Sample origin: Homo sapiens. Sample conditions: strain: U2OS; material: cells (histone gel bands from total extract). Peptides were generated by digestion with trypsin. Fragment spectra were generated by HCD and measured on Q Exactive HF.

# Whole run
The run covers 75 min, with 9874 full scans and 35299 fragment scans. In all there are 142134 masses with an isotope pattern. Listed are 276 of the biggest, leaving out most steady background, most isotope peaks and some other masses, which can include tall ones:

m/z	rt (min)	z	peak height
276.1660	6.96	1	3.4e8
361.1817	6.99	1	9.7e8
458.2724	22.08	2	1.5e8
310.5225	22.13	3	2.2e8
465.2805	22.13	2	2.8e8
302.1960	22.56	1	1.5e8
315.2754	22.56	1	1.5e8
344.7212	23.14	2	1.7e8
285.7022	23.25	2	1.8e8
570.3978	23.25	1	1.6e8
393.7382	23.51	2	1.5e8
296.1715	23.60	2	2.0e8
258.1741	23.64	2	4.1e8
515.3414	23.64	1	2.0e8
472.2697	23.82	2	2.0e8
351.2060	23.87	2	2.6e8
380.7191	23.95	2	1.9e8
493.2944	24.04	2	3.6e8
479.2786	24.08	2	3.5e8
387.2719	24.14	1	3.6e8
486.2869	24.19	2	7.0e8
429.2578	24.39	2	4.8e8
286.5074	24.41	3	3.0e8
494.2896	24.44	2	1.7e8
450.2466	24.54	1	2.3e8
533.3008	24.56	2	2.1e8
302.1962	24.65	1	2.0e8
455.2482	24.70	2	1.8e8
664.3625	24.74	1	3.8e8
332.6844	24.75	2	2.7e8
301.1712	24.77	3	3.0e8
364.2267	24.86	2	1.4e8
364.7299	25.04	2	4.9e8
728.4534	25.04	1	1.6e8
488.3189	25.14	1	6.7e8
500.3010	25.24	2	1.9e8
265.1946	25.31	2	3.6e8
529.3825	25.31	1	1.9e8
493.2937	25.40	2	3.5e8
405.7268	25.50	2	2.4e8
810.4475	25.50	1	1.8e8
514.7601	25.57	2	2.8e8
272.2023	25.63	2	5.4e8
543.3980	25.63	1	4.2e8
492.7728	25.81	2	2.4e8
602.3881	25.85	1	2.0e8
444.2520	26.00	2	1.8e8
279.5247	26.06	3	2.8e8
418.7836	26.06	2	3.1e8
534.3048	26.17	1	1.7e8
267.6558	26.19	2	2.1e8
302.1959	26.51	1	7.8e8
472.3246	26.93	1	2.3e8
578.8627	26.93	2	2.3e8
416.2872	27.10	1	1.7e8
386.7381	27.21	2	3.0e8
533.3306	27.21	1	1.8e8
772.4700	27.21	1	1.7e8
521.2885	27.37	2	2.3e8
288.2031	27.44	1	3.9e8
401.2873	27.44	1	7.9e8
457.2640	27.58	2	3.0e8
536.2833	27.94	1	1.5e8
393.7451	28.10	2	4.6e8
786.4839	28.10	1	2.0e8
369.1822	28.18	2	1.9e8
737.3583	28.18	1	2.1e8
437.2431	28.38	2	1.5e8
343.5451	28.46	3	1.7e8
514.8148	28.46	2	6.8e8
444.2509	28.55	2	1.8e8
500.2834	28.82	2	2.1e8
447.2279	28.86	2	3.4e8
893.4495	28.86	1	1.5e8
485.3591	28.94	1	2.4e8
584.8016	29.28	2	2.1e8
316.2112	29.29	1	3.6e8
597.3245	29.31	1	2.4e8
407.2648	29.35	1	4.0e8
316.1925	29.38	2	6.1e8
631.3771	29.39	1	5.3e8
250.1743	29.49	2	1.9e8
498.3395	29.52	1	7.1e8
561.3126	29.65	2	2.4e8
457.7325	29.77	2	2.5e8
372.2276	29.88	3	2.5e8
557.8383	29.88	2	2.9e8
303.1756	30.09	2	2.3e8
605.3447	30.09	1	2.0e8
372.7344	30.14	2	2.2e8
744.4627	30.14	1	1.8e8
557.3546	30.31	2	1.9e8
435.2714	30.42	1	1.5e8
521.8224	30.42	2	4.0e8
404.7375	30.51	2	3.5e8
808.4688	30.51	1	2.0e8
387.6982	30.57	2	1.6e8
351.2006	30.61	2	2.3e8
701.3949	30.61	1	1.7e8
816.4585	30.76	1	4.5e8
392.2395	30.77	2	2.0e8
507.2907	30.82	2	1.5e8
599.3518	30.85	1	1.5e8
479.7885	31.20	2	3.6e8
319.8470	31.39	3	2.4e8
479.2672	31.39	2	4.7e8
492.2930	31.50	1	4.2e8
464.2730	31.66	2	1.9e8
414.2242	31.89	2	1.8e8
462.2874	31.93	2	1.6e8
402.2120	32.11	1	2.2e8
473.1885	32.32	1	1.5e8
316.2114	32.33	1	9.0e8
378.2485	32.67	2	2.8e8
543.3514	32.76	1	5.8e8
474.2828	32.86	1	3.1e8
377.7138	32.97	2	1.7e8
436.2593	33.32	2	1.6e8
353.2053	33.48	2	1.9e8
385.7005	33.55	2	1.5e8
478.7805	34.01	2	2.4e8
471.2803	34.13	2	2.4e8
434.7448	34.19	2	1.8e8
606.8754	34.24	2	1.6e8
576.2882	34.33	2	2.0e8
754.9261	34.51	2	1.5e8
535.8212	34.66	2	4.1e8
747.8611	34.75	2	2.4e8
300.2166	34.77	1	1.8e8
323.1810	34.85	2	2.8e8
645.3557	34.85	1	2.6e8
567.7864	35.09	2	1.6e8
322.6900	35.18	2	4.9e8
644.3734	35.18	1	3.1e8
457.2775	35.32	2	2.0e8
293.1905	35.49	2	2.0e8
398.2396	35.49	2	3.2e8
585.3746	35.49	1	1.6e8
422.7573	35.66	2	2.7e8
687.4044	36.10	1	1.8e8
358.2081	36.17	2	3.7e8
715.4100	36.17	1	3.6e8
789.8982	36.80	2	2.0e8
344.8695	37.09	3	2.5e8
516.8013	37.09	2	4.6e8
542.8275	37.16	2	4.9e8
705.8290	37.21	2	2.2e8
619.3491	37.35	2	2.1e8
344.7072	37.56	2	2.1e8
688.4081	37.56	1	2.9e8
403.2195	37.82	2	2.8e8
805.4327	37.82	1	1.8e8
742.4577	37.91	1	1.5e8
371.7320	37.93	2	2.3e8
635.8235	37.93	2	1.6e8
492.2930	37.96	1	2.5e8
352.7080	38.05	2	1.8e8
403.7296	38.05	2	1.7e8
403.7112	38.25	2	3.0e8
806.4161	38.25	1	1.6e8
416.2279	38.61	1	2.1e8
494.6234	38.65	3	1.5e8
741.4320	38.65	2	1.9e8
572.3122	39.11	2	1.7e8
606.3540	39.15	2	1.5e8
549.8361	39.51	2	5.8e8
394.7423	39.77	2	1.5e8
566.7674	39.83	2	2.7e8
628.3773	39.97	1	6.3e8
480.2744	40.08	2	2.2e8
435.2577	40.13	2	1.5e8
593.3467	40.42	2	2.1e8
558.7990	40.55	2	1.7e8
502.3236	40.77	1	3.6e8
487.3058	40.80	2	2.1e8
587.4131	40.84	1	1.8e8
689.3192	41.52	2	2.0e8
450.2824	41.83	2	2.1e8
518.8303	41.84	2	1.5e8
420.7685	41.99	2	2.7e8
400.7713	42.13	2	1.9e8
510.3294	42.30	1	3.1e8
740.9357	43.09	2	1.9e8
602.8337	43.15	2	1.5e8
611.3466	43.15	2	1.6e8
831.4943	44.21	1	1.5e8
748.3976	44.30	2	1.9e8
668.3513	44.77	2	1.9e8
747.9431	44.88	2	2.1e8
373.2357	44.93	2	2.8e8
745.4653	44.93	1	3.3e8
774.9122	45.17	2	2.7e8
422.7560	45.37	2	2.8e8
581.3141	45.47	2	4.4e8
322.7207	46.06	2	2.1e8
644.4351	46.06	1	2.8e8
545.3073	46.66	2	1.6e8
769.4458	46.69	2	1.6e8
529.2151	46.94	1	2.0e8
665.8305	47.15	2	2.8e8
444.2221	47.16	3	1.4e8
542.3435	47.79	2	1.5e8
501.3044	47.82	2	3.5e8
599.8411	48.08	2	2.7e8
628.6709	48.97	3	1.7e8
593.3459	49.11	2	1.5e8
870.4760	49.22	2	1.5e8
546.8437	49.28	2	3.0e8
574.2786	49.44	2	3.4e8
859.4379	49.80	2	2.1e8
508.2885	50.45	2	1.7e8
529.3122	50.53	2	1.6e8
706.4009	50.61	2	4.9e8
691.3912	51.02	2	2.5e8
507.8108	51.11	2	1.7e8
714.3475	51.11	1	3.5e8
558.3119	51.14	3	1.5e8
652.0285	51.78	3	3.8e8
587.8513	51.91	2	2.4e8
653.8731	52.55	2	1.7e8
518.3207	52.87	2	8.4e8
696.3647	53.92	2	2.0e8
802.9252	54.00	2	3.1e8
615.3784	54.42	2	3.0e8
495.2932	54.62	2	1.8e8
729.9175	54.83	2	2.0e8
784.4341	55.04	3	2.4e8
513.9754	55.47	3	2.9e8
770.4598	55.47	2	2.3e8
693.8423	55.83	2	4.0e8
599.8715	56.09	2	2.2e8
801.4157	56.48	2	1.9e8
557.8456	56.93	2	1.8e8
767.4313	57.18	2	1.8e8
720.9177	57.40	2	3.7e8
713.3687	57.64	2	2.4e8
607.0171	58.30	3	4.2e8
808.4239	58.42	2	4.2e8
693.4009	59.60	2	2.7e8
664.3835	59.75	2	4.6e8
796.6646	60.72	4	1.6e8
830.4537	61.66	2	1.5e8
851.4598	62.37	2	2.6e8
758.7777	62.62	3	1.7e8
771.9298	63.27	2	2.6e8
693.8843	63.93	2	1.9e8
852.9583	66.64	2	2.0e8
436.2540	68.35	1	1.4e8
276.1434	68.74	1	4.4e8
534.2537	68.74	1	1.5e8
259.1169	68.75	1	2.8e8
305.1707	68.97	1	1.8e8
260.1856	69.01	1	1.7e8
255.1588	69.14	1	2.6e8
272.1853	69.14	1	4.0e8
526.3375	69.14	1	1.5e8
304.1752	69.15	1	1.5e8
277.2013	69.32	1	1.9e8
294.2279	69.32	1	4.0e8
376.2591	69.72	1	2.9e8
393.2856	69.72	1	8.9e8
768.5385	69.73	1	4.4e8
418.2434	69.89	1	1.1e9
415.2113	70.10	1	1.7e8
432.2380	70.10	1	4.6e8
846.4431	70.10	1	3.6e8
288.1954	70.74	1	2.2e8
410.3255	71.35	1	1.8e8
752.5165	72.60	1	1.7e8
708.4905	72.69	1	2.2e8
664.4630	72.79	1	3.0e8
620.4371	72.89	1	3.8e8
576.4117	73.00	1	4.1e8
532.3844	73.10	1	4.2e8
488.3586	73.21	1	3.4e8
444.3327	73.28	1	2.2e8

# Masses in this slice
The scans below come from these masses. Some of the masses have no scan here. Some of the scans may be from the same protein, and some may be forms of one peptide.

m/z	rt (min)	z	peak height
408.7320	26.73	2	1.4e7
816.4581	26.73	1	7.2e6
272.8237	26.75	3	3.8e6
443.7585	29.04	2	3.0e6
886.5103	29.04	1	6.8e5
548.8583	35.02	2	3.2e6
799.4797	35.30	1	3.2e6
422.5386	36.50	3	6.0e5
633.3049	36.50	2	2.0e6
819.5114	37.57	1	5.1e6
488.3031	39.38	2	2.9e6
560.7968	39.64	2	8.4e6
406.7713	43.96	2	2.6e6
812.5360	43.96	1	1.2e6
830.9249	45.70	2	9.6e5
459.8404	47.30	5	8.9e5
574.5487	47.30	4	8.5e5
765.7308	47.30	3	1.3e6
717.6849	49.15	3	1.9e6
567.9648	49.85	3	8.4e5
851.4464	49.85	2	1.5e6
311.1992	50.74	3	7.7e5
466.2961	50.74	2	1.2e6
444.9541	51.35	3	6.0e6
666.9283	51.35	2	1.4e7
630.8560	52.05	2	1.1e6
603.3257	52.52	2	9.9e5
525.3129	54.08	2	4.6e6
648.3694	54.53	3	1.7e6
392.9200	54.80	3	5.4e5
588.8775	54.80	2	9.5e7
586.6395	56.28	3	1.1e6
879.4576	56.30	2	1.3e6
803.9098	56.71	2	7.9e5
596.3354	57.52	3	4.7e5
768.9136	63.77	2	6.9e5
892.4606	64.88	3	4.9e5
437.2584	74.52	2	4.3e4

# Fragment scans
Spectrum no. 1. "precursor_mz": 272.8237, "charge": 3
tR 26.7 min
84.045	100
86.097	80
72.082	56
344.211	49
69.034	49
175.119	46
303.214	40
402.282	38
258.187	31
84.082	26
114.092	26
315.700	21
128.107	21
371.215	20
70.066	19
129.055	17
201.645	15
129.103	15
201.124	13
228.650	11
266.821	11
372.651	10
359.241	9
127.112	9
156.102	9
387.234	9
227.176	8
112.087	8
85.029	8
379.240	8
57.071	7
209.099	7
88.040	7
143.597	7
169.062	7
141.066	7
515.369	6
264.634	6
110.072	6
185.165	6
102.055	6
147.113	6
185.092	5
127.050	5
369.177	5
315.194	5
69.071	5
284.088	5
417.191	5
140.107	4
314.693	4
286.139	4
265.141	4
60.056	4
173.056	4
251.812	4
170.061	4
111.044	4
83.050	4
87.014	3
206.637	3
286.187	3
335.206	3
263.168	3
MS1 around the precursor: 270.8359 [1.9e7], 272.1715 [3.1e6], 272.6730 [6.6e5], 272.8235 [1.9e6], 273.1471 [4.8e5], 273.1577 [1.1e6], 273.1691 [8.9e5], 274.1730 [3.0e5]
Shortlist:
1) EGDIVKR (99%)
Source protein: ATP synthase F(1) complex subunit alpha, mitochondrial (ATP5F1A, P25705)
Fragment assignments:
* 72.082 = immonium V
* 84.045 = immonium E-H2O
* 84.082 = immonium K-NH3
* 86.097 = immonium L/I
* 88.040 = immonium D
* 102.055 = a1
* 112.087 = immonium R-NH3
* 143.597 = y2-NH3^2+
* 169.062 = b2-H2O
* 173.056 = int. GD
* 175.119 = y1
* 201.645 = y3^2+
* 258.187 = y4^2+
* 266.821 = parent-H2O^3+
* 284.088 = b3-H2O
* 286.139 = int. GDI
* 286.187 = y2-NH3
* 303.214 = y2
* 315.700 = y5^2+
* 335.206 = y6-H2O^2+
* 344.211 = y6^2+
* 402.282 = y3
* 515.369 = y4

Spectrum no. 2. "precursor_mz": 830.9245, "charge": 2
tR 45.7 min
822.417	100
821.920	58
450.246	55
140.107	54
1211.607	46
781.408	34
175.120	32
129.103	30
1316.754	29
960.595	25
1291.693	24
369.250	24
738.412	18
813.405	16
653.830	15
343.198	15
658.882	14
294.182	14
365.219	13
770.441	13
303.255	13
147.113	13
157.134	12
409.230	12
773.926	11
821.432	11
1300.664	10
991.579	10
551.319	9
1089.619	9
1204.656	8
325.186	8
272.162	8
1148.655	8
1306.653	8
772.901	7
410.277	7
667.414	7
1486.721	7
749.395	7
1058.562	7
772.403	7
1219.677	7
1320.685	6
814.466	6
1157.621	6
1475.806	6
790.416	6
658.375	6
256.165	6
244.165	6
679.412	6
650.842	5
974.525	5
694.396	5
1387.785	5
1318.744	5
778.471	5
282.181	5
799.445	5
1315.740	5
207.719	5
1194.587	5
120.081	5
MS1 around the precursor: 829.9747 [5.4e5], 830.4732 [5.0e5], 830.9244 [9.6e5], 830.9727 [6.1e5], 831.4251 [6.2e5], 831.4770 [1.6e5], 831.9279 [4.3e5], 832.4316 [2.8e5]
Shortlist:
1) QSQPSREVLADFQR (60%)
Source protein: Cartilage-associated protein (CRTAP, O75718), if the peptide is right
Fragment assignments:
* 120.081 = immonium F
* 175.120 = y1
* 450.246 = y3
* 650.842 = y11-NH3^2+
* 749.395 = y6
* 821.920 = parent-H2O^2+
* 822.417 = parent-NH3^2+
* 1194.587 = b11-NH3
* 1211.607 = b11
* 1300.664 = y11-NH3
* 1486.721 = b13

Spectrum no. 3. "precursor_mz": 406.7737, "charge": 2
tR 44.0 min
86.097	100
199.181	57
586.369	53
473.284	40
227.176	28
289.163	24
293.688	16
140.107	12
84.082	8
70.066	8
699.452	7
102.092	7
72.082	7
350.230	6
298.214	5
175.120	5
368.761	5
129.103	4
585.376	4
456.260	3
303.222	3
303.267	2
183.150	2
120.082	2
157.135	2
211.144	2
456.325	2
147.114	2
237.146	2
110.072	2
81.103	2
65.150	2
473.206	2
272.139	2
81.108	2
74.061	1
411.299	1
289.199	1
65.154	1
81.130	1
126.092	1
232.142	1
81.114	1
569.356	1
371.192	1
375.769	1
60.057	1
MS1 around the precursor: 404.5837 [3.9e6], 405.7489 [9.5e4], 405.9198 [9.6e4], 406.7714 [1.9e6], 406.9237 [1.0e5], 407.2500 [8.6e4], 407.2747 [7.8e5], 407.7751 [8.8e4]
Shortlist:
1) LLIK(+56.03)GGR (90%)
Source protein: Dihydropyrimidinase-related protein 1 (CRMP1, Q14194) (or a close relative)
Fragment assignments:
* 86.097 = immonium L/I
* 175.120 = y1
* 199.181 = a2
* 227.176 = b2
* 232.142 = y2
* 237.146 = y4^2+
* 272.139 = y3-NH3
* 289.163 = y3
* 293.688 = y5^2+
* 298.214 = int. IK(+56.03)
* 350.230 = y6^2+
* 411.299 = int. LIK(+56.03)
* 456.260 = y4-NH3
* 473.284 = y4
* 586.369 = y5
* 699.452 = y6

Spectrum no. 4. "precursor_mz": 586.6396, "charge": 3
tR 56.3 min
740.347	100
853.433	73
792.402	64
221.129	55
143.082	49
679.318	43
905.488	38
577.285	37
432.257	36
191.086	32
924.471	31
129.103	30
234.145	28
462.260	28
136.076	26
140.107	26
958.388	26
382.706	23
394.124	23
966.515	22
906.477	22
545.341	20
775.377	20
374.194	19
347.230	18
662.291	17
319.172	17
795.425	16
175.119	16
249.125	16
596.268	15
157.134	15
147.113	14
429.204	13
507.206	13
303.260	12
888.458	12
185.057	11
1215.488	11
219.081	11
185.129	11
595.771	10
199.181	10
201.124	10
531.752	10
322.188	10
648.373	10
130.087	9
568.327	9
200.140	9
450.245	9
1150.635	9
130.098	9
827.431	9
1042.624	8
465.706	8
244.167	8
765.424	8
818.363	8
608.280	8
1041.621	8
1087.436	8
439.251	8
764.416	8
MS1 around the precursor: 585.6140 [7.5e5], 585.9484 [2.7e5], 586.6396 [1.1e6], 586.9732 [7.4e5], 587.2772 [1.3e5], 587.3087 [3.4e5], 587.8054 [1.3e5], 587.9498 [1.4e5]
Shortlist:
1) DNGK(+56.03)HALIIYDDLSK (90%)
Source protein: ATP synthase F(1) complex subunit alpha, mitochondrial (ATP5F1A, P25705)
Fragment assignments:
* 129.103 = y1-H2O
* 130.087 = y1-NH3
* 136.076 = immonium Y
* 147.113 = y1
* 157.134 = int. AL-CO
* 185.129 = int. AL
* 201.124 = int. LS
* 234.145 = y2
* 322.188 = int. K(+56.03)H
* 347.230 = y3
* 394.124 = int. YDD
* 450.245 = int. GK(+56.03)HA
* 462.260 = y4
* 577.285 = y5
* 608.280 = b5
* 662.291 = b6-NH3
* 679.318 = b6
* 740.347 = y6
* 775.377 = b7-NH3
* 792.402 = b7
* 853.433 = y7
* 888.458 = b8-NH3
* 905.488 = b8
* 966.515 = y8
* 1150.635 = y10

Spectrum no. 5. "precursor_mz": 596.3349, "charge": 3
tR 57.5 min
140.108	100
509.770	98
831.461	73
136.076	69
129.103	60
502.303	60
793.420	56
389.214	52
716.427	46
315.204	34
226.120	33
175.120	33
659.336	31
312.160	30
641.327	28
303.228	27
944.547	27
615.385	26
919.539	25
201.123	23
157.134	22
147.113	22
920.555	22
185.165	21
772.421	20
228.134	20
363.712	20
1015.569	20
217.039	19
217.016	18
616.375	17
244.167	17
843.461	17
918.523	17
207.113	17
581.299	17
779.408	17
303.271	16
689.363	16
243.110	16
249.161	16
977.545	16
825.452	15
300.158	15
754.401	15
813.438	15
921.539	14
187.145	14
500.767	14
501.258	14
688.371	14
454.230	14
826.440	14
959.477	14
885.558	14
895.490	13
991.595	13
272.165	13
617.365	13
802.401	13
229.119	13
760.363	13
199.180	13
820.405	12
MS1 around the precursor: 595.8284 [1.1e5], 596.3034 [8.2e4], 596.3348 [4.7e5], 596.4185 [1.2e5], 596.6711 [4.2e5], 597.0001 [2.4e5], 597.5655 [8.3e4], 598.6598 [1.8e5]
Shortlist:
1) QTGK(+56.03)TSIAIDTIINQK (85%)
Source protein: ATP synthase F(1) complex subunit alpha, mitochondrial (ATP5F1A, P25705)
Fragment assignments:
* 129.103 = y1-H2O
* 147.113 = y1
* 300.158 = int. AID
* 389.214 = y3
* 454.230 = b4-NH3
* 502.303 = y4
* 615.385 = y5
* 641.327 = b6-H2O
* 659.336 = b6
* 716.427 = y6
* 754.401 = b7-H2O
* 772.421 = b7
* 813.438 = y7-H2O
* 825.452 = b8-H2O
* 826.440 = b8-NH3
* 831.461 = y7
* 843.461 = b8
* 944.547 = y8
* 1015.569 = y9

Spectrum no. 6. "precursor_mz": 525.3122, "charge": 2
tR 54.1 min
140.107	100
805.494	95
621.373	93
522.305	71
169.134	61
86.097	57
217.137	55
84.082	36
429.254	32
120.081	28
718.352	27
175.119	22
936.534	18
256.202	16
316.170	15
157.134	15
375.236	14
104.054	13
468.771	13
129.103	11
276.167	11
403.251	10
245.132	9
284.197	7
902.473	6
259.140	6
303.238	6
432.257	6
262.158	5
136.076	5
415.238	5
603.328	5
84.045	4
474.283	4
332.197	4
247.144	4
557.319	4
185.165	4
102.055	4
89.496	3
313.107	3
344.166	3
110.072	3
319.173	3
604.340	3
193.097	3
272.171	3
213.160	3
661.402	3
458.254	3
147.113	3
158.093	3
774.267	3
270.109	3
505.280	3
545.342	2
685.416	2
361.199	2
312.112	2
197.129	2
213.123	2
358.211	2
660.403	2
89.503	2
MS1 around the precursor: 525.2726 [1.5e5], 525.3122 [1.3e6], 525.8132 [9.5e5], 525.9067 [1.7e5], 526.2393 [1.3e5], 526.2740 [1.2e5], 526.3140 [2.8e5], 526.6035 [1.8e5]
Shortlist:
1) LMK(+56.03)VFVTR (90%)
Source protein: Glyoxylate reductase/hydroxypyruvate reductase (GRHPR, Q9UBQ7)
Fragment assignments:
* 86.097 = immonium L/I
* 104.054 = immonium M
* 120.081 = immonium F
* 158.093 = y1-NH3
* 175.119 = y1
* 217.137 = a2
* 245.132 = b2
* 247.144 = int. VF
* 256.202 = int. K(+56.03)V-CO
* 259.140 = y2-NH3
* 276.167 = y2
* 284.197 = int. K(+56.03)V
* 316.170 = int. MK(+56.03)
* 358.211 = y3-NH3
* 375.236 = y3
* 403.251 = y6^2+
* 415.238 = int. MK(+56.03)V
* 429.254 = b3
* 468.771 = y7^2+
* 505.280 = y4-NH3
* 522.305 = y4
* 621.373 = y5
* 805.494 = y6
* 936.534 = y7

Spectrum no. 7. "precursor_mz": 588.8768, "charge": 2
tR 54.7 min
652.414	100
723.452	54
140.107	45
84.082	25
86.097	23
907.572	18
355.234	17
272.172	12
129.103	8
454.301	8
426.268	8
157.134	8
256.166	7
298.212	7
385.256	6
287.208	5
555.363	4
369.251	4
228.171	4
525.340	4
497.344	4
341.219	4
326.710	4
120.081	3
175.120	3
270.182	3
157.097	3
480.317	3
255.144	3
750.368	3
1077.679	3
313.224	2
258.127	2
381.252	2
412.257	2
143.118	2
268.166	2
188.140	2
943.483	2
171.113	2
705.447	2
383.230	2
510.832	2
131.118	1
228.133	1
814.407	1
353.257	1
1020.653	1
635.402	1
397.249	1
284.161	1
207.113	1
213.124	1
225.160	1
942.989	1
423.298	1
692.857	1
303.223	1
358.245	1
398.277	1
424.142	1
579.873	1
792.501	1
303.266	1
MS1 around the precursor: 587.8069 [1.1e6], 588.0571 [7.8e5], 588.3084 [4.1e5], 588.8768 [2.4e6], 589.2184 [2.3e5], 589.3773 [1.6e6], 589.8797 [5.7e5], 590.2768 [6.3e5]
Shortlist:
1) VGLK(+56.03)APGIIPR (90%)
Source protein: ATP synthase F(1) complex subunit alpha, mitochondrial (ATP5F1A, P25705)
Fragment assignments:
* 86.097 = immonium L/I
* 129.103 = a2
* 143.118 = int. GL-CO
* 157.097 = b2
* 171.113 = int. GL
* 175.120 = y1
* 228.171 = int. K(+56.03)A-CO
* 255.144 = y2-NH3
* 256.166 = int. K(+56.03)A
* 268.166 = int. PGI
* 270.182 = b3
* 272.172 = y2
* 298.212 = int. LK(+56.03)
* 326.710 = y6^2+
* 355.234 = int. GLK(+56.03)
* 369.251 = int. LK(+56.03)A
* 381.252 = int. PGII
* 385.256 = y3
* 426.268 = int. GLK(+56.03)A
* 454.301 = b4
* 497.344 = a5
* 510.832 = y9^2+
* 525.340 = b5
* 555.363 = y5
* 579.873 = parent-H2O^2+
* 652.414 = y6
* 723.452 = y7
* 792.501 = b8
* 907.572 = y8
* 1020.653 = y9
* 1077.679 = y10

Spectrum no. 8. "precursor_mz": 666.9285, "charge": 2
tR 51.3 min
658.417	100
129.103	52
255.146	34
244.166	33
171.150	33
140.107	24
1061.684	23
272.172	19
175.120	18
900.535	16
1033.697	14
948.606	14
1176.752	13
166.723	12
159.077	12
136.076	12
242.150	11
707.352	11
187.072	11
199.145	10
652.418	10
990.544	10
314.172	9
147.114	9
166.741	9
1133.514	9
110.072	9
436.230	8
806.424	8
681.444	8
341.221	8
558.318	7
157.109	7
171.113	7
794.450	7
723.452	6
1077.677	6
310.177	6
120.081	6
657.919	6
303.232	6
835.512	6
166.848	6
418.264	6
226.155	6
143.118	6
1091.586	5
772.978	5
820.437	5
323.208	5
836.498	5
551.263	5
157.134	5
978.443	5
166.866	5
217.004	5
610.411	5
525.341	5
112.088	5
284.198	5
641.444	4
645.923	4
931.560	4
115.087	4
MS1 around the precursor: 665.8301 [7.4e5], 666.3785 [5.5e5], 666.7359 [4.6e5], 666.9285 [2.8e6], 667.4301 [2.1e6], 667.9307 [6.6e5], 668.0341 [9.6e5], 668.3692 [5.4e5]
Compared with scan 7, the neutral mass is about 156.10 Da heavier. Shared peaks include that scan's y1, y2, y6, y7 and y10. Moved by the same mass: scan 7's b4 to 610.411 (b5 here), b5 to 681.444 (b6 here), b8 to 948.606 (b9 here), y9 to 1176.752 (y11 here).
Shortlist:
1) RVGLK(+56.03)APGIIPR (90%)
Source protein: ATP synthase F(1) complex subunit alpha, mitochondrial (ATP5F1A, P25705)
Fragment assignments:
* 112.088 = immonium R-NH3
* 157.109 = y1-H2O
* 175.120 = y1
* 255.146 = y2-NH3
* 272.172 = y2
* 284.198 = int. GII
* 341.221 = b6^2+
* 418.264 = b8^2+
* 610.411 = b5
* 652.418 = y6
* 657.919 = parent-H2O^2+
* 658.417 = parent-NH3^2+
* 681.444 = b6
* 723.452 = y7
* 835.512 = b8
* 931.560 = b9-NH3
* 948.606 = b9
* 1033.697 = a10
* 1061.684 = b10
* 1077.677 = y10
* 1176.752 = y11

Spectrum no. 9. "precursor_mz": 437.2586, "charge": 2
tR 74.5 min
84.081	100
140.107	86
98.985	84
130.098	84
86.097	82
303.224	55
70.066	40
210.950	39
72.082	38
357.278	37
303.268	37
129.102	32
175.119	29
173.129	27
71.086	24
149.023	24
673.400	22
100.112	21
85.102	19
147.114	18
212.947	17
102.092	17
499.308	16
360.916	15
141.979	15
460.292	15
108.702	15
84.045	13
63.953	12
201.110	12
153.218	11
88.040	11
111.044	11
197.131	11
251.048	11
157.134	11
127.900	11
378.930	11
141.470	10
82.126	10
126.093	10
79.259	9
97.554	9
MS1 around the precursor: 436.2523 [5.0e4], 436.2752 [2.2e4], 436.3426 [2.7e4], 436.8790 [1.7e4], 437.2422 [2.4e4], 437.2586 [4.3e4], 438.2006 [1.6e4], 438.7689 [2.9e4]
Shortlist: not identified

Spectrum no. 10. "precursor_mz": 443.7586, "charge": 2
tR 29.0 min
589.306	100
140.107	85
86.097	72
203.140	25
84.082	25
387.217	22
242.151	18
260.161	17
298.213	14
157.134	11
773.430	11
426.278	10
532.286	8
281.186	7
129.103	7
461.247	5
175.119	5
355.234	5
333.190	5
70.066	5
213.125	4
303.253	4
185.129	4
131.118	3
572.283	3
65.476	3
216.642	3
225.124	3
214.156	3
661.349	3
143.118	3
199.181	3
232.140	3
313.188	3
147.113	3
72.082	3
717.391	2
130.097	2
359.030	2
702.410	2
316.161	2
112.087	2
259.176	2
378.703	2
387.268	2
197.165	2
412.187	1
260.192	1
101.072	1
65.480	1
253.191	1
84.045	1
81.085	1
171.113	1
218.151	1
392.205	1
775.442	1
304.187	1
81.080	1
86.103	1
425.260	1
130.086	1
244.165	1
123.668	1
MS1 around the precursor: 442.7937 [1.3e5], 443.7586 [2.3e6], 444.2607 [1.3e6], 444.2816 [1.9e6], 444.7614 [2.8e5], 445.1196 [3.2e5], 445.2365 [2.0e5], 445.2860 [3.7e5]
Shortlist:
1) ILAQQTGR (99%)
Source protein: sn-1-specific diacylglycerol lipase ABHD11 (ABHD11, Q8NFV4)
Fragment assignments:
* 84.045 = immonium Q-NH3
* 86.097 = immonium L/I
* 101.072 = immonium Q
* 112.087 = immonium R-NH3
* 157.134 = int. LA-CO
* 175.119 = y1
* 185.129 = int. LA
* 199.181 = a2
* 232.140 = y2
* 298.213 = b3
* 313.188 = int. LAQ
* 316.161 = y3-NH3
* 333.190 = y3
* 378.703 = y7-NH3^2+
* 387.217 = y7^2+
* 461.247 = y4
* 572.283 = y5-NH3
* 589.306 = y5
* 773.430 = y7

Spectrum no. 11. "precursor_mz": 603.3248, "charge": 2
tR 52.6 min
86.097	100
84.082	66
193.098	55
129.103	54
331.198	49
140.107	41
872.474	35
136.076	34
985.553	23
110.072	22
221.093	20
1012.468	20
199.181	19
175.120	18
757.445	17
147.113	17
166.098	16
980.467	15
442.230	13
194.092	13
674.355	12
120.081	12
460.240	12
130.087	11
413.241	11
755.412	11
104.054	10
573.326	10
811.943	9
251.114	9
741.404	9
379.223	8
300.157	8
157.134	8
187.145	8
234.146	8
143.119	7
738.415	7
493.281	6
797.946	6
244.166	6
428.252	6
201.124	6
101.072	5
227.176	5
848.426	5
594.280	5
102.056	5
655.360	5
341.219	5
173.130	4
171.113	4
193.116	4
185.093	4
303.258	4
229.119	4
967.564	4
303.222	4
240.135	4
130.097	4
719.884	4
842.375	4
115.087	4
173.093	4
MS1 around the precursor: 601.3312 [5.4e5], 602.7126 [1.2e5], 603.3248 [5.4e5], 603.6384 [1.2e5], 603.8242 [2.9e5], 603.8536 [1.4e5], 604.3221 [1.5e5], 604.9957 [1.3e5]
Shortlist:
1) GYLDK(+56.03)LEPSK (90%)
Source protein: ATP synthase F(1) complex subunit alpha, mitochondrial (ATP5F1A, P25705)
Fragment assignments:
* 84.082 = immonium K-NH3
* 86.097 = immonium L/I
* 102.056 = immonium E
* 129.103 = y1-H2O
* 130.087 = y1-NH3
* 136.076 = immonium Y
* 147.113 = y1
* 185.093 = int. PS
* 193.098 = a2
* 201.124 = int. LD-CO
* 221.093 = b2
* 229.119 = int. LD
* 234.146 = y2
* 300.157 = int. DK(+56.03)
* 331.198 = y3
* 379.223 = y6^2+
* 413.241 = int. LDK(+56.03)
* 442.230 = y4-H2O
* 460.240 = y4
* 493.281 = y8^2+
* 573.326 = y5
* 757.445 = y6
* 872.474 = y7
* 985.553 = y8

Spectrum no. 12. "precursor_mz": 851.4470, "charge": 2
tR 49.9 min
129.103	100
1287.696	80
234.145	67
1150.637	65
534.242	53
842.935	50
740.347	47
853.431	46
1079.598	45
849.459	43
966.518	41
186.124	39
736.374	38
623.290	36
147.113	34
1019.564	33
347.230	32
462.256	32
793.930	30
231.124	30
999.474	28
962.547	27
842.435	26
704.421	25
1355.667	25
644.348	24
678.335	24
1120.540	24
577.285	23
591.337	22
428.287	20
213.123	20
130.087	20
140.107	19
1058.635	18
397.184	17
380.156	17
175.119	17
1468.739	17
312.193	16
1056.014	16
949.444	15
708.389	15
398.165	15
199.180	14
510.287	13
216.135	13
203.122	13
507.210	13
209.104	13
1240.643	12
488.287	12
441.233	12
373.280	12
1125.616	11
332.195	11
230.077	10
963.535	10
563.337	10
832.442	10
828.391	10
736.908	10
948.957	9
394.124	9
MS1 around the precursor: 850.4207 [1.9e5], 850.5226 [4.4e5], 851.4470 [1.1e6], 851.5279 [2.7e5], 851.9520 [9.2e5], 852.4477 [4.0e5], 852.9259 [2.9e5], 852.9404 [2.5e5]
Compared with scan 4, the neutral mass is about 56.02 Da lighter. The peaks in common include scan 4's y2, y3, y4, y5, y6, y7, y8 and y10. Moved by the same mass: that scan's b6 to 623.290, b7 to 736.374, b8 to 849.459.
Shortlist:
1) DNGKHALIIYDDLSK (99%)
Source protein: ATP synthase F(1) complex subunit alpha, mitochondrial (ATP5F1A, P25705)
Fragment assignments:
* 129.103 = y1-H2O
* 130.087 = y1-NH3
* 147.113 = y1
* 186.124 = int. GK
* 209.104 = int. HA
* 216.135 = y2-H2O
* 230.077 = b2
* 234.145 = y2
* 347.230 = y3
* 394.124 = int. YDD
* 397.184 = b4-H2O
* 398.165 = b4-NH3
* 462.256 = y4
* 507.210 = int. IYDD
* 534.242 = b5-H2O
* 577.285 = y5
* 623.290 = b6
* 644.348 = y11^2+
* 678.335 = b12^2+
* 736.374 = b7
* 736.908 = y13^2+
* 740.347 = y6
* 793.930 = y14^2+
* 832.442 = b8-NH3
* 842.435 = parent-H2O^2+
* 842.935 = parent-NH3^2+
* 849.459 = b8
* 853.431 = y7
* 962.547 = b9
* 966.518 = y8
* 1079.598 = y9
* 1125.616 = b10
* 1150.637 = y10
* 1240.643 = b11
* 1287.696 = y11
* 1355.667 = b12
* 1468.739 = b13

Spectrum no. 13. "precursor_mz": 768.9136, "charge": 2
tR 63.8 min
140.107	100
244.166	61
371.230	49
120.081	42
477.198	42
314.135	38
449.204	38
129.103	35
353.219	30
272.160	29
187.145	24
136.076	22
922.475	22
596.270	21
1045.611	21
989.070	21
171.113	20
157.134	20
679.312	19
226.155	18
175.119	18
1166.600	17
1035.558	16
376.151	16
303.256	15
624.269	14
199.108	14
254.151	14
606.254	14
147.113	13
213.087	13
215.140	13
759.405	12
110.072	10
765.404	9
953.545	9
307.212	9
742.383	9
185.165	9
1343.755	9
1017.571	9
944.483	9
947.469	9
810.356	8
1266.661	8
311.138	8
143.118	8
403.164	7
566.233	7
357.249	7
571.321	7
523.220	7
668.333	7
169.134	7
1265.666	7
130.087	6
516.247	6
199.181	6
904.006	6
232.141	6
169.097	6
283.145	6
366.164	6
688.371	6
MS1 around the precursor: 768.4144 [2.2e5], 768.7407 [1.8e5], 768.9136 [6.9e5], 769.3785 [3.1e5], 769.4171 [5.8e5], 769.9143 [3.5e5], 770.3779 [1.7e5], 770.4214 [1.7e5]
Shortlist:
1) K(+56.03)SVMLYAAEMIPK (90%)
Source protein: Signal recognition particle 19 kDa protein (SRP19, P09132)
Fragment assignments:
* 129.103 = y1-H2O
* 130.087 = y1-NH3
* 136.076 = immonium Y
* 147.113 = y1
* 157.134 = a1
* 226.155 = y2-H2O
* 244.166 = y2
* 254.151 = b2-H2O
* 272.160 = b2
* 353.219 = b3-H2O
* 357.249 = y3
* 371.230 = b3
* 403.164 = int. AAEM
* 668.333 = y12-NH3^2+
* 688.371 = y6
* 742.383 = y7-NH3
* 759.405 = y7
* 922.475 = y8
* 1035.558 = y9
* 1166.600 = y10
* 1265.666 = y11
* 1266.661 = y11 isotope

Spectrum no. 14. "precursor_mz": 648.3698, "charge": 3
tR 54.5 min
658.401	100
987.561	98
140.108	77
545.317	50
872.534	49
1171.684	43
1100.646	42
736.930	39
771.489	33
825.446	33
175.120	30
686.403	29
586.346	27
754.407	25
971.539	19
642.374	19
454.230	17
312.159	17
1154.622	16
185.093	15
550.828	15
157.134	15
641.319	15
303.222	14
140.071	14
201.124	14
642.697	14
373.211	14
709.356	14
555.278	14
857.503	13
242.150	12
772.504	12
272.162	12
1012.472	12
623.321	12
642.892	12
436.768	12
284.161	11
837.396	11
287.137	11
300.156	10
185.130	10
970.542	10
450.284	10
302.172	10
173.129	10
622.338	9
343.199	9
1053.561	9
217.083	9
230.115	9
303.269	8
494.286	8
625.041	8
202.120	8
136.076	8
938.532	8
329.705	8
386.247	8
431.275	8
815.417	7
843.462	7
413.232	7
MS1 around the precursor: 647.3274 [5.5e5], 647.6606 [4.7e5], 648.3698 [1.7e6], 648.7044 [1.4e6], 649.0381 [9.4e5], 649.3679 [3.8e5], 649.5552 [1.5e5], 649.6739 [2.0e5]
Against scan 5, this peptide measures about 156.10 Da heavier. Recurring here: scan 5's b8. Moved by the same mass: that scan's y3 to 545.317 (y4 here), y4 to 658.401 (y5 here), y5 to 771.489 (y6 here), y6 to 872.534 (y7 here), y7 to 987.561 (y8 here).
Shortlist:
1) QTGK(+56.03)TSIAIDTIINQKR (90%)
Source protein: ATP synthase F(1) complex subunit alpha, mitochondrial (ATP5F1A, P25705)
Fragment assignments:
* 157.134 = int. IA-CO
* 173.129 = int. SI-CO
* 175.120 = y1
* 185.130 = int. IA
* 201.124 = int. SI
* 202.120 = a2
* 217.083 = int. DT
* 230.115 = b2
* 242.150 = int. GK(+56.03)
* 272.162 = int. SIA
* 284.161 = int. TSI-H2O
* 287.137 = b3
* 300.156 = int. AID
* 302.172 = int. TSI
* 329.705 = y5^2+
* 343.199 = int. TGK(+56.03)
* 373.211 = int. K(+56.03)TS
* 386.247 = y6^2+
* 413.232 = b8-H2O^2+
* 431.275 = y3
* 436.768 = y7^2+
* 454.230 = b4-NH3
* 494.286 = y8^2+
* 545.317 = y4
* 550.828 = y9^2+
* 555.278 = b5-NH3
* 586.346 = y10^2+
* 642.374 = parent-H2O^3+
* 642.697 = parent-NH3^3+
* 642.892 = y11^2+
* 658.401 = y5
* 686.403 = y12^2+
* 736.930 = y13^2+
* 754.407 = b7-H2O
* 771.489 = y6
* 825.446 = b8-H2O
* 843.462 = b8
* 857.503 = y15^2+
* 872.534 = y7
* 938.532 = b9-H2O
* 970.542 = y8-NH3
* 987.561 = y8
* 1053.561 = b10-H2O
* 1100.646 = y9
* 1154.622 = b11-H2O
* 1171.684 = y10

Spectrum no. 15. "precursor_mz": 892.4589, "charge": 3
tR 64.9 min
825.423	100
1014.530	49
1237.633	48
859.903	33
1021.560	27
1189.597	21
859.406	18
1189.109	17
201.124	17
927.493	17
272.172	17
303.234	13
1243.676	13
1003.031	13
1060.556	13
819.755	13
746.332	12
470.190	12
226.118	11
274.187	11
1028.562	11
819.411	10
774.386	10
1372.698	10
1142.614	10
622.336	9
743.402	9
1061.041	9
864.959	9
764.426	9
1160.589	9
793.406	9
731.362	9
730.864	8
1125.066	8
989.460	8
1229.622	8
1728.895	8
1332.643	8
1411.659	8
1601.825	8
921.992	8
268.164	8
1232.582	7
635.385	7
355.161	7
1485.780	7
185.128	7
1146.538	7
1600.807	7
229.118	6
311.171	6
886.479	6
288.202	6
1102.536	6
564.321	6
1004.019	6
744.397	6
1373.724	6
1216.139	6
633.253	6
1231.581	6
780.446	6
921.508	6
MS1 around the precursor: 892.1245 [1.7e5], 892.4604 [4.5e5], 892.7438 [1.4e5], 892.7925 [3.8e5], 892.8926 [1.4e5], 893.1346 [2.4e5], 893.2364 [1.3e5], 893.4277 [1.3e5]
Shortlist:
1) SLPGAEDYIKDLETKSYESLFIR with an M+1 precursor (99%)
Source protein: Cartilage-associated protein (CRTAP, O75718)
Fragment assignments:
* 201.124 = b2
* 226.118 = int. PGA
* 268.164 = int. LPG
* 288.202 = y2
* 355.161 = int. PGAE
* 470.190 = int. PGAED
* 622.336 = y10^2+
* 633.253 = int. PGAEDY
* 635.385 = y5
* 743.402 = y12^2+
* 764.426 = y6
* 825.423 = y21^3+
* 864.959 = y14^2+
* 921.508 = y15^2+
* 927.493 = y7
* 1003.031 = y16^2+
* 1014.530 = y8
* 1060.556 = y17^2+
* 1125.066 = y18^2+
* 1142.614 = y9
* 1160.589 = y19^2+
* 1189.109 = y20^2+
* 1189.597 = b11
* 1237.633 = y21^2+
* 1243.676 = y10
* 1372.698 = y11
* 1485.780 = y12
* 1600.807 = y13
* 1728.895 = y14

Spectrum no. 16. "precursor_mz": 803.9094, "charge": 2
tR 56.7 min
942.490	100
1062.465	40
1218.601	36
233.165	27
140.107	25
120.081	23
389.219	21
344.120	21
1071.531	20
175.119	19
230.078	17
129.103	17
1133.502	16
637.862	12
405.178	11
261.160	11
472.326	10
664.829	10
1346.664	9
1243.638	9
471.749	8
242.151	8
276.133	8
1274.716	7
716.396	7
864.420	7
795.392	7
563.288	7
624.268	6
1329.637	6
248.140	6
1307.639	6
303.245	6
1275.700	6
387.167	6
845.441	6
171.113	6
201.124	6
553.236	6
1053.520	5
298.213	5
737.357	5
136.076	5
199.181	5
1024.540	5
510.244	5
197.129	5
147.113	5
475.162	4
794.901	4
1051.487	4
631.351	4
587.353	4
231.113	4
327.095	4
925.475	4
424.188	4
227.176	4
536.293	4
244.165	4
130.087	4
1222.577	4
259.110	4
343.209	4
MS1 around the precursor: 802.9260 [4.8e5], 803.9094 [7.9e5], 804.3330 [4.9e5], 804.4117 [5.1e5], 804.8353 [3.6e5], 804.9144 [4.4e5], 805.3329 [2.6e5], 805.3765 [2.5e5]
Shortlist:
1) FIQFEPEEDIK(+56.03)R (90%)
Source protein: Ufm1-specific protease 2 (UFSP2, Q9NUQ7)
Fragment assignments:
* 120.081 = immonium F
* 175.119 = y1
* 233.165 = a2
* 242.151 = int. IQ
* 248.140 = int. QF-CO
* 261.160 = b2
* 276.133 = int. QF
* 298.213 = int. IK(+56.03)
* 387.167 = int. QFE-H2O
* 389.219 = b3
* 405.178 = int. QFE
* 471.749 = y7^2+
* 472.326 = y3
* 536.293 = b4
* 587.353 = y4
* 664.829 = y10-H2O^2+
* 716.396 = y5
* 794.901 = parent-H2O^2+
* 795.392 = parent-NH3^2+
* 845.441 = y6
* 942.490 = y7
* 1053.520 = y8-H2O
* 1071.531 = y8
* 1218.601 = y9
* 1329.637 = y10-NH3
* 1346.664 = y10

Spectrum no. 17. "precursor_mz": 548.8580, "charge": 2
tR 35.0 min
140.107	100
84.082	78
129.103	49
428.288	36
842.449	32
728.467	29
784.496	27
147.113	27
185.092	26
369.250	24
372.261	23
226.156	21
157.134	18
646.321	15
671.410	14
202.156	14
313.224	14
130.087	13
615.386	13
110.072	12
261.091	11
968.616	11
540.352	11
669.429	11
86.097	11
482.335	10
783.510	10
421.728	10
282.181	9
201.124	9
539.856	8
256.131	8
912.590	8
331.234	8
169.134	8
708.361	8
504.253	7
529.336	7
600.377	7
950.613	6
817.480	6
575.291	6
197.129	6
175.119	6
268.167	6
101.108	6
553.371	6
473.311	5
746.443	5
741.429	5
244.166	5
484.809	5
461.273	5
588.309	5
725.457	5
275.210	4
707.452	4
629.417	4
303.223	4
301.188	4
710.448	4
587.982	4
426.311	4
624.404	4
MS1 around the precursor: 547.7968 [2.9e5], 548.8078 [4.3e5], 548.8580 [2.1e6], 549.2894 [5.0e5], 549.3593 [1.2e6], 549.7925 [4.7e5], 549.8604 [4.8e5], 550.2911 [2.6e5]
Shortlist:
1) K(+56.03)KIGKPEIK (55%)
2) KK(+56.03)IGKPEIK (35%)
Source protein: Inactive dipeptidyl peptidase 10 (DPP10, Q8N608)
Fragment assignments for the leading candidate:
* 84.082 = immonium K-NH3
* 86.097 = immonium L/I
* 101.108 = immonium K
* 129.103 = y1-H2O
* 130.087 = y1-NH3
* 147.113 = y1
* 157.134 = a1
* 313.224 = b2
* 426.311 = b3
* 539.856 = parent-H2O^2+
* 540.352 = parent-NH3^2+
* 671.410 = y6
* 784.496 = y7
* 912.590 = y8
* 950.613 = b8

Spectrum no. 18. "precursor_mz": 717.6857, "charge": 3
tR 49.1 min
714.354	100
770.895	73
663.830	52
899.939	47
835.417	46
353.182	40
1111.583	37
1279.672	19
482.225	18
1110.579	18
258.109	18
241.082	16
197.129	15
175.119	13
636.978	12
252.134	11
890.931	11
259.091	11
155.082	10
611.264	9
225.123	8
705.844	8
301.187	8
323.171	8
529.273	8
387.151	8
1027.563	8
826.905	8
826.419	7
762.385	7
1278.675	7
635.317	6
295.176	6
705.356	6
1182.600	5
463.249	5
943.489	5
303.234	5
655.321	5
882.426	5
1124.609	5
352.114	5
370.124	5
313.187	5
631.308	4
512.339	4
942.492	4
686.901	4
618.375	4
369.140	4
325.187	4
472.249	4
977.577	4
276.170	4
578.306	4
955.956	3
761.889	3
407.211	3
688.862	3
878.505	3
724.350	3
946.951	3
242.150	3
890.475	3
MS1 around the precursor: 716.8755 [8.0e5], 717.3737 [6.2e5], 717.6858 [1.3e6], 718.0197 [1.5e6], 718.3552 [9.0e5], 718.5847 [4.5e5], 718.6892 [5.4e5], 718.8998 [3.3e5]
Shortlist:
1) (-17.03)-QIQEEITGNTEALSGRHER (99%)
Source protein: Alpha-parvin (PARVA, Q9NVD7)
Fragment assignments:
* 175.119 = y1
* 197.129 = a2
* 225.123 = b2
* 241.082 = int. EE-H2O
* 242.150 = int. IQ
* 258.109 = int. QE
* 259.091 = int. EE
* 325.187 = a3
* 353.182 = b3
* 369.140 = int. QEE-H2O
* 387.151 = int. QEE
* 463.249 = y8^2+
* 482.225 = b4
* 611.264 = b5
* 635.317 = y11^2+
* 655.321 = y12-NH3^2+
* 663.830 = y12^2+
* 705.356 = y13-H2O^2+
* 705.844 = y13-NH3^2+
* 714.354 = y13^2+
* 724.350 = b6
* 761.889 = y14-H2O^2+
* 762.385 = y14-NH3^2+
* 770.895 = y14^2+
* 826.419 = y15-H2O^2+
* 826.905 = y15-NH3^2+
* 835.417 = y15^2+
* 882.426 = b8
* 890.931 = y16-H2O^2+
* 899.939 = y16^2+
Probable co-eluting peptide: GPPAPAPEVEELAR, 2+, precursor 716.88. Ions: b2 155.082, b3 252.134, b4 323.171, y8 942.492, y10 1110.579, y12 1278.675

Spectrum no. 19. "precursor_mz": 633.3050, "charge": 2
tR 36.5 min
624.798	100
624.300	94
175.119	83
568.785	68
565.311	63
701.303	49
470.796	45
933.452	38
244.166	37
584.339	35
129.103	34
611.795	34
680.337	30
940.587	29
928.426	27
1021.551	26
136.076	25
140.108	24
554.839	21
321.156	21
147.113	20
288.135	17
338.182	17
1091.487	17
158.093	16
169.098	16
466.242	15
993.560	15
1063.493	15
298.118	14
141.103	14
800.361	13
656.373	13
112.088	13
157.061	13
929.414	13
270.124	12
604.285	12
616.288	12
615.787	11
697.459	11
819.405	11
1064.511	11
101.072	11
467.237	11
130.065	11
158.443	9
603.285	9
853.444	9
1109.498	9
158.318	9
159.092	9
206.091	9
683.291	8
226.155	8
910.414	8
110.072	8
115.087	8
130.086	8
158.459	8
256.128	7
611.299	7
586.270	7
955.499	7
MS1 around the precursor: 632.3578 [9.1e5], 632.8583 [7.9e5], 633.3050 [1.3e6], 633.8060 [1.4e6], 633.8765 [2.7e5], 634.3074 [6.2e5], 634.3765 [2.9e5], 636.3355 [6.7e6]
Shortlist:
1) EWNRDVQYR (99%)
Source protein: Signal recognition particle 19 kDa protein (SRP19, P09132)
Fragment assignments:
* 101.072 = immonium Q
* 112.088 = immonium R-NH3
* 136.076 = immonium Y
* 158.093 = y1-NH3
* 159.092 = immonium W
* 175.119 = y1
* 288.135 = a2
* 298.118 = b2-H2O
* 321.156 = y2-NH3
* 338.182 = y2
* 466.242 = y3
* 467.237 = y7-NH3^2+
* 565.311 = y4
* 568.785 = y8^2+
* 586.270 = b4
* 624.300 = parent-H2O^2+
* 624.798 = parent-NH3^2+
* 680.337 = y5
* 683.291 = b5-H2O
* 701.303 = b5
* 800.361 = b6
* 819.405 = y6-NH3
* 910.414 = b7-H2O
* 928.426 = b7
* 933.452 = y7-NH3
* 1063.493 = a8
* 1091.487 = b8

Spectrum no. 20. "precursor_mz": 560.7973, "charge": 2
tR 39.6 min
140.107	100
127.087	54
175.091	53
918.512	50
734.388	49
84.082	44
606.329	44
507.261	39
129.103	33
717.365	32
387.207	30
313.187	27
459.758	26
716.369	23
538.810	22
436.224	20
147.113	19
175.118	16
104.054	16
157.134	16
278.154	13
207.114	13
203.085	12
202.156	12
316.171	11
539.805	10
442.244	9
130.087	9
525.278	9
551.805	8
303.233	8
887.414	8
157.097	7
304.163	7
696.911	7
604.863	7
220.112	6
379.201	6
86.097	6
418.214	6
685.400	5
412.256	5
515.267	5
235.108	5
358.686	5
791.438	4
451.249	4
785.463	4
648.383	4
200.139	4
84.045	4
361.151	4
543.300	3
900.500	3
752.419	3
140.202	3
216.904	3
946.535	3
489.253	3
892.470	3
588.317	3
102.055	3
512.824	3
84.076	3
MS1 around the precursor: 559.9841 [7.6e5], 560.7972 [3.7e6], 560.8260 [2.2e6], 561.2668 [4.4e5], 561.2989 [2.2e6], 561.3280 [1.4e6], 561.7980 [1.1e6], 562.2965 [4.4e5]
Shortlist:
1) AMK(+56.03)QVAGTMK (90%)
Source protein: ATP synthase F(1) complex subunit alpha, mitochondrial (ATP5F1A, P25705)
Fragment assignments:
* 84.045 = immonium Q-NH3
* 84.082 = immonium K-NH3
* 104.054 = immonium M
* 129.103 = y1-H2O
* 130.087 = y1-NH3
* 147.113 = y1
* 175.091 = a2
* 203.085 = b2
* 278.154 = y2
* 313.187 = int. K(+56.03)Q
* 316.171 = int. MK(+56.03)
* 379.201 = y3
* 387.207 = b3
* 412.256 = int. K(+56.03)QV
* 418.214 = y4-H2O
* 436.224 = y4
* 451.249 = y8-NH3^2+
* 459.758 = y8^2+
* 489.253 = y5-H2O
* 507.261 = y5
* 515.267 = b4
* 525.278 = y9^2+
* 543.300 = int. MK(+56.03)QV
* 588.317 = y6-H2O
* 606.329 = y6
* 717.365 = y7-NH3
* 734.388 = y7
* 900.500 = y8-H2O
* 918.512 = y8

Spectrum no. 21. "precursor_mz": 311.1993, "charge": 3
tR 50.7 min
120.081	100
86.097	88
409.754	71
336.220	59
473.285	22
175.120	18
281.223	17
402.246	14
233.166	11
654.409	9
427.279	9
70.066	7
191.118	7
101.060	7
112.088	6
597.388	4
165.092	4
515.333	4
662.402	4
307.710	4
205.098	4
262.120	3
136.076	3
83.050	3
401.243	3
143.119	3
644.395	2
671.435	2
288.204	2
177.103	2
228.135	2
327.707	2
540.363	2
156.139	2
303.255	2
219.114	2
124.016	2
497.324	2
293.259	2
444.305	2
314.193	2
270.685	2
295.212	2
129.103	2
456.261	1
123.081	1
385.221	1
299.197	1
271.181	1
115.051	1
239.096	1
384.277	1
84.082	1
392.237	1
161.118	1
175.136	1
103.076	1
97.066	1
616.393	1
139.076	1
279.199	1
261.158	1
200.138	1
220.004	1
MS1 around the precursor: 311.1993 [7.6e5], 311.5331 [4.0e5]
Shortlist:
1) LFGGLLRR (99%)
Source protein: Cartilage-associated protein (CRTAP, O75718)
Fragment assignments:
* 86.097 = immonium L/I
* 112.088 = immonium R-NH3
* 115.051 = int. GG
* 120.081 = immonium F
* 175.120 = y1
* 177.103 = int. FG-CO
* 205.098 = int. FG
* 228.135 = int. GGL
* 233.166 = a2
* 261.158 = b2
* 262.120 = int. FGG
* 270.685 = y4-NH3^2+
* 279.199 = y4^2+
* 299.197 = y5-NH3^2+
* 307.710 = y5^2+
* 314.193 = y2-NH3
* 327.707 = y6-NH3^2+
* 336.220 = y6^2+
* 401.243 = y7-NH3^2+
* 409.754 = y7^2+
* 427.279 = y3-NH3
* 444.305 = y3
* 540.363 = y4-NH3
* 597.388 = y5-NH3
* 654.409 = y6-NH3
* 671.435 = y6

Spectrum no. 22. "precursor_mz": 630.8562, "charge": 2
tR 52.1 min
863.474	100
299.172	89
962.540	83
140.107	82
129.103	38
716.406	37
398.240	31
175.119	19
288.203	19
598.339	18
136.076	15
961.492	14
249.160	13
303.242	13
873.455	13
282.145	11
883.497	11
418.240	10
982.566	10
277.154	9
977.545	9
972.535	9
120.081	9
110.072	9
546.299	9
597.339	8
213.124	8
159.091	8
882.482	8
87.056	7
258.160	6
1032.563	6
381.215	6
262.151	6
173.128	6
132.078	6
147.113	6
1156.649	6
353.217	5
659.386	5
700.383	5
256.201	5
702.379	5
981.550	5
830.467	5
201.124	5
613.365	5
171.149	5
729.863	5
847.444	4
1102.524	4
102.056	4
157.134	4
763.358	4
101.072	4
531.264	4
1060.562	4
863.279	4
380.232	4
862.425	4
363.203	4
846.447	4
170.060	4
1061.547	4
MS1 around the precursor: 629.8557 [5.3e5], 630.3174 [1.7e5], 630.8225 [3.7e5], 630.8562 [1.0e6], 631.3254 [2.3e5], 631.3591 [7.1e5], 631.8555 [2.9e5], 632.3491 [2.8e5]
Shortlist:
1) NK(+56.03)VFGLQGVSR (90%)
Source protein: Dihydropyrimidinase-related protein 1 (CRMP1, Q14194)
Fragment assignments:
* 87.056 = a1
* 101.072 = immonium Q
* 120.081 = immonium F
* 175.119 = y1
* 262.151 = y2
* 282.145 = b2-NH3
* 299.172 = b2
* 380.232 = b3-H2O
* 381.215 = b3-NH3
* 398.240 = b3
* 418.240 = y4
* 546.299 = y5
* 659.386 = y6
* 716.406 = y7
* 846.447 = y8-NH3
* 863.474 = y8
* 882.482 = b8-H2O
* 962.540 = y9
* 981.550 = b9-H2O

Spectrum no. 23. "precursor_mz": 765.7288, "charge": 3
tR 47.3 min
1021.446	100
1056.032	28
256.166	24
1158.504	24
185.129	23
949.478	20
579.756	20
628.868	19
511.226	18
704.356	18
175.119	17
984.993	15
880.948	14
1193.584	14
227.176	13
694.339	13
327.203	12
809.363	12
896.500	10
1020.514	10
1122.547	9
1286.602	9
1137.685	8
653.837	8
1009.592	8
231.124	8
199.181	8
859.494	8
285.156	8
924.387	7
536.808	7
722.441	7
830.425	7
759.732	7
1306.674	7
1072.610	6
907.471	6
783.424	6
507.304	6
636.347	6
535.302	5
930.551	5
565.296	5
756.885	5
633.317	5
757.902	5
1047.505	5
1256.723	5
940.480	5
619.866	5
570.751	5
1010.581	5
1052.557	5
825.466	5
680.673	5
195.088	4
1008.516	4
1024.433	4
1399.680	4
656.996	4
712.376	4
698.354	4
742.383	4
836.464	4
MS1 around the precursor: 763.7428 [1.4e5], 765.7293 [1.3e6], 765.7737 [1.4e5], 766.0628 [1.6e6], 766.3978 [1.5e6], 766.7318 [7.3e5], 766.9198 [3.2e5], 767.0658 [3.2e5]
Shortlist:
1) AIAAAHTFLLKHPDDEMMKR (99%)
Source protein: Cartilage-associated protein (CRTAP, O75718)
Fragment assignments:
* 175.119 = y1
* 185.129 = b2
* 199.181 = int. LL-CO
* 227.176 = int. LL
* 256.166 = b3
* 327.203 = b4
* 507.304 = a6
* 511.226 = y8^2+
* 535.302 = b6
* 565.296 = y4
* 570.751 = y9-H2O^2+
* 579.756 = y9^2+
* 628.868 = b12-H2O^2+
* 636.347 = b7
* 680.673 = y17^3+
* 694.339 = y5
* 704.356 = y18^3+
* 756.885 = y12^2+
* 759.732 = parent-H2O^3+
* 809.363 = y6
* 830.425 = y13^2+
* 880.948 = y14^2+
* 896.500 = b9
* 924.387 = y7
* 949.478 = y15^2+
* 984.993 = y16^2+
* 1009.592 = b10
* 1020.514 = y17^2+
* 1021.446 = y8
* 1056.032 = y18^2+
* 1137.685 = b11
* 1158.504 = y9
* 1256.723 = b12-H2O
* 1286.602 = y10
* 1399.680 = y11

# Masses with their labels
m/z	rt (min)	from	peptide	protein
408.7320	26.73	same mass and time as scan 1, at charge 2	EGDIVKR	ATP5F1A
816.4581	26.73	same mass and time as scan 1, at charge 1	EGDIVKR	ATP5F1A
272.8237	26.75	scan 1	EGDIVKR	ATP5F1A
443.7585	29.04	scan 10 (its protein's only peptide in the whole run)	ILAQQTGR	ABHD11 (rests on one peptide)
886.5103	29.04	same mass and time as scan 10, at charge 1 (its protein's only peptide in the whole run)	ILAQQTGR	ABHD11 (rests on one peptide)
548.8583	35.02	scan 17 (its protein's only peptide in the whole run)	K(+56.03)KIGKPEIK (site uncertain)	DPP10 (rests on one peptide)
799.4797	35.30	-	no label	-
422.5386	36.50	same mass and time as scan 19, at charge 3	EWNRDVQYR	SRP19
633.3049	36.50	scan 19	EWNRDVQYR	SRP19
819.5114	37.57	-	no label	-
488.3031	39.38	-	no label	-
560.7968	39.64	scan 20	AMK(+56.03)QVAGTMK	ATP5F1A
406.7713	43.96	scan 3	LLIK(+56.03)GGR	CRMP1 (or a close relative)
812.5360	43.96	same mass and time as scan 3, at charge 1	LLIK(+56.03)GGR	CRMP1 (or a close relative)
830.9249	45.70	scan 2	QSQPSREVLADFQR (uncertain)	CRTAP, if the peptide is right
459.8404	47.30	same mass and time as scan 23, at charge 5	AIAAAHTFLLKHPDDEMMKR	CRTAP
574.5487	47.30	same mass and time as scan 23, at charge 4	AIAAAHTFLLKHPDDEMMKR	CRTAP
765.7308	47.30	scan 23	AIAAAHTFLLKHPDDEMMKR	CRTAP
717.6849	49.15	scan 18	(-17.03)-QIQEEITGNTEALSGRHER	PARVA
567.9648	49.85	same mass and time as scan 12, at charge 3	DNGKHALIIYDDLSK	ATP5F1A
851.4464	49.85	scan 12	DNGKHALIIYDDLSK	ATP5F1A
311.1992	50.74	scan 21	LFGGLLRR	CRTAP
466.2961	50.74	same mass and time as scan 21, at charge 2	LFGGLLRR	CRTAP
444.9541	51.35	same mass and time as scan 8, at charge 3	RVGLK(+56.03)APGIIPR	ATP5F1A
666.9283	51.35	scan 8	RVGLK(+56.03)APGIIPR	ATP5F1A
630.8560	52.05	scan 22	NK(+56.03)VFGLQGVSR	CRMP1
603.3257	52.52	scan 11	GYLDK(+56.03)LEPSK	ATP5F1A
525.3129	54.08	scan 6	LMK(+56.03)VFVTR	GRHPR
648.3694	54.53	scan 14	QTGK(+56.03)TSIAIDTIINQKR	ATP5F1A
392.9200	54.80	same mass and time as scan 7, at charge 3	VGLK(+56.03)APGIIPR	ATP5F1A
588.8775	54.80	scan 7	VGLK(+56.03)APGIIPR	ATP5F1A
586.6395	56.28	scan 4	DNGK(+56.03)HALIIYDDLSK	ATP5F1A
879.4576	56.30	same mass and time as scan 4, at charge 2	DNGK(+56.03)HALIIYDDLSK	ATP5F1A
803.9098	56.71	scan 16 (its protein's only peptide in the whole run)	FIQFEPEEDIK(+56.03)R	UFSP2 (rests on one peptide)
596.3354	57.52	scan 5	QTGK(+56.03)TSIAIDTIINQK	ATP5F1A
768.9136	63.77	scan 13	K(+56.03)SVMLYAAEMIPK	SRP19
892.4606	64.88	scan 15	SLPGAEDYIKDLETKSYESLFIR with an M+1 precursor	CRTAP
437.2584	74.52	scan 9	no label	-

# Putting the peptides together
- Scans 1, 4, 5, 7, 8, 11, 12, 14 and 20: 8 peptides of ATP synthase F(1) complex subunit alpha, mitochondrial (ATP5F1A, P25705). These scans cover residues 127-133, 171-182, 215-231, 302-316, 425-434 and 494-503 of its 553 residues.
- Scans 3 and 22: 2 peptides of Dihydropyrimidinase-related protein 1 (CRMP1, Q14194). These scans cover residues 17-23 and 486-496 of its 572 residues. 1 of the peptides could also come from a close relative.
- Scans 13 and 19: 2 peptides of Signal recognition particle 19 kDa protein (SRP19, P09132). These scans cover residues 71-79 and 102-114 of its 144 residues.
- Scans 15, 21 and 23: 3 peptides of Cartilage-associated protein (CRTAP, O75718). These scans cover residues 108-115, 164-183 and 190-212 of its 401 residues. Scan 2 may belong here too.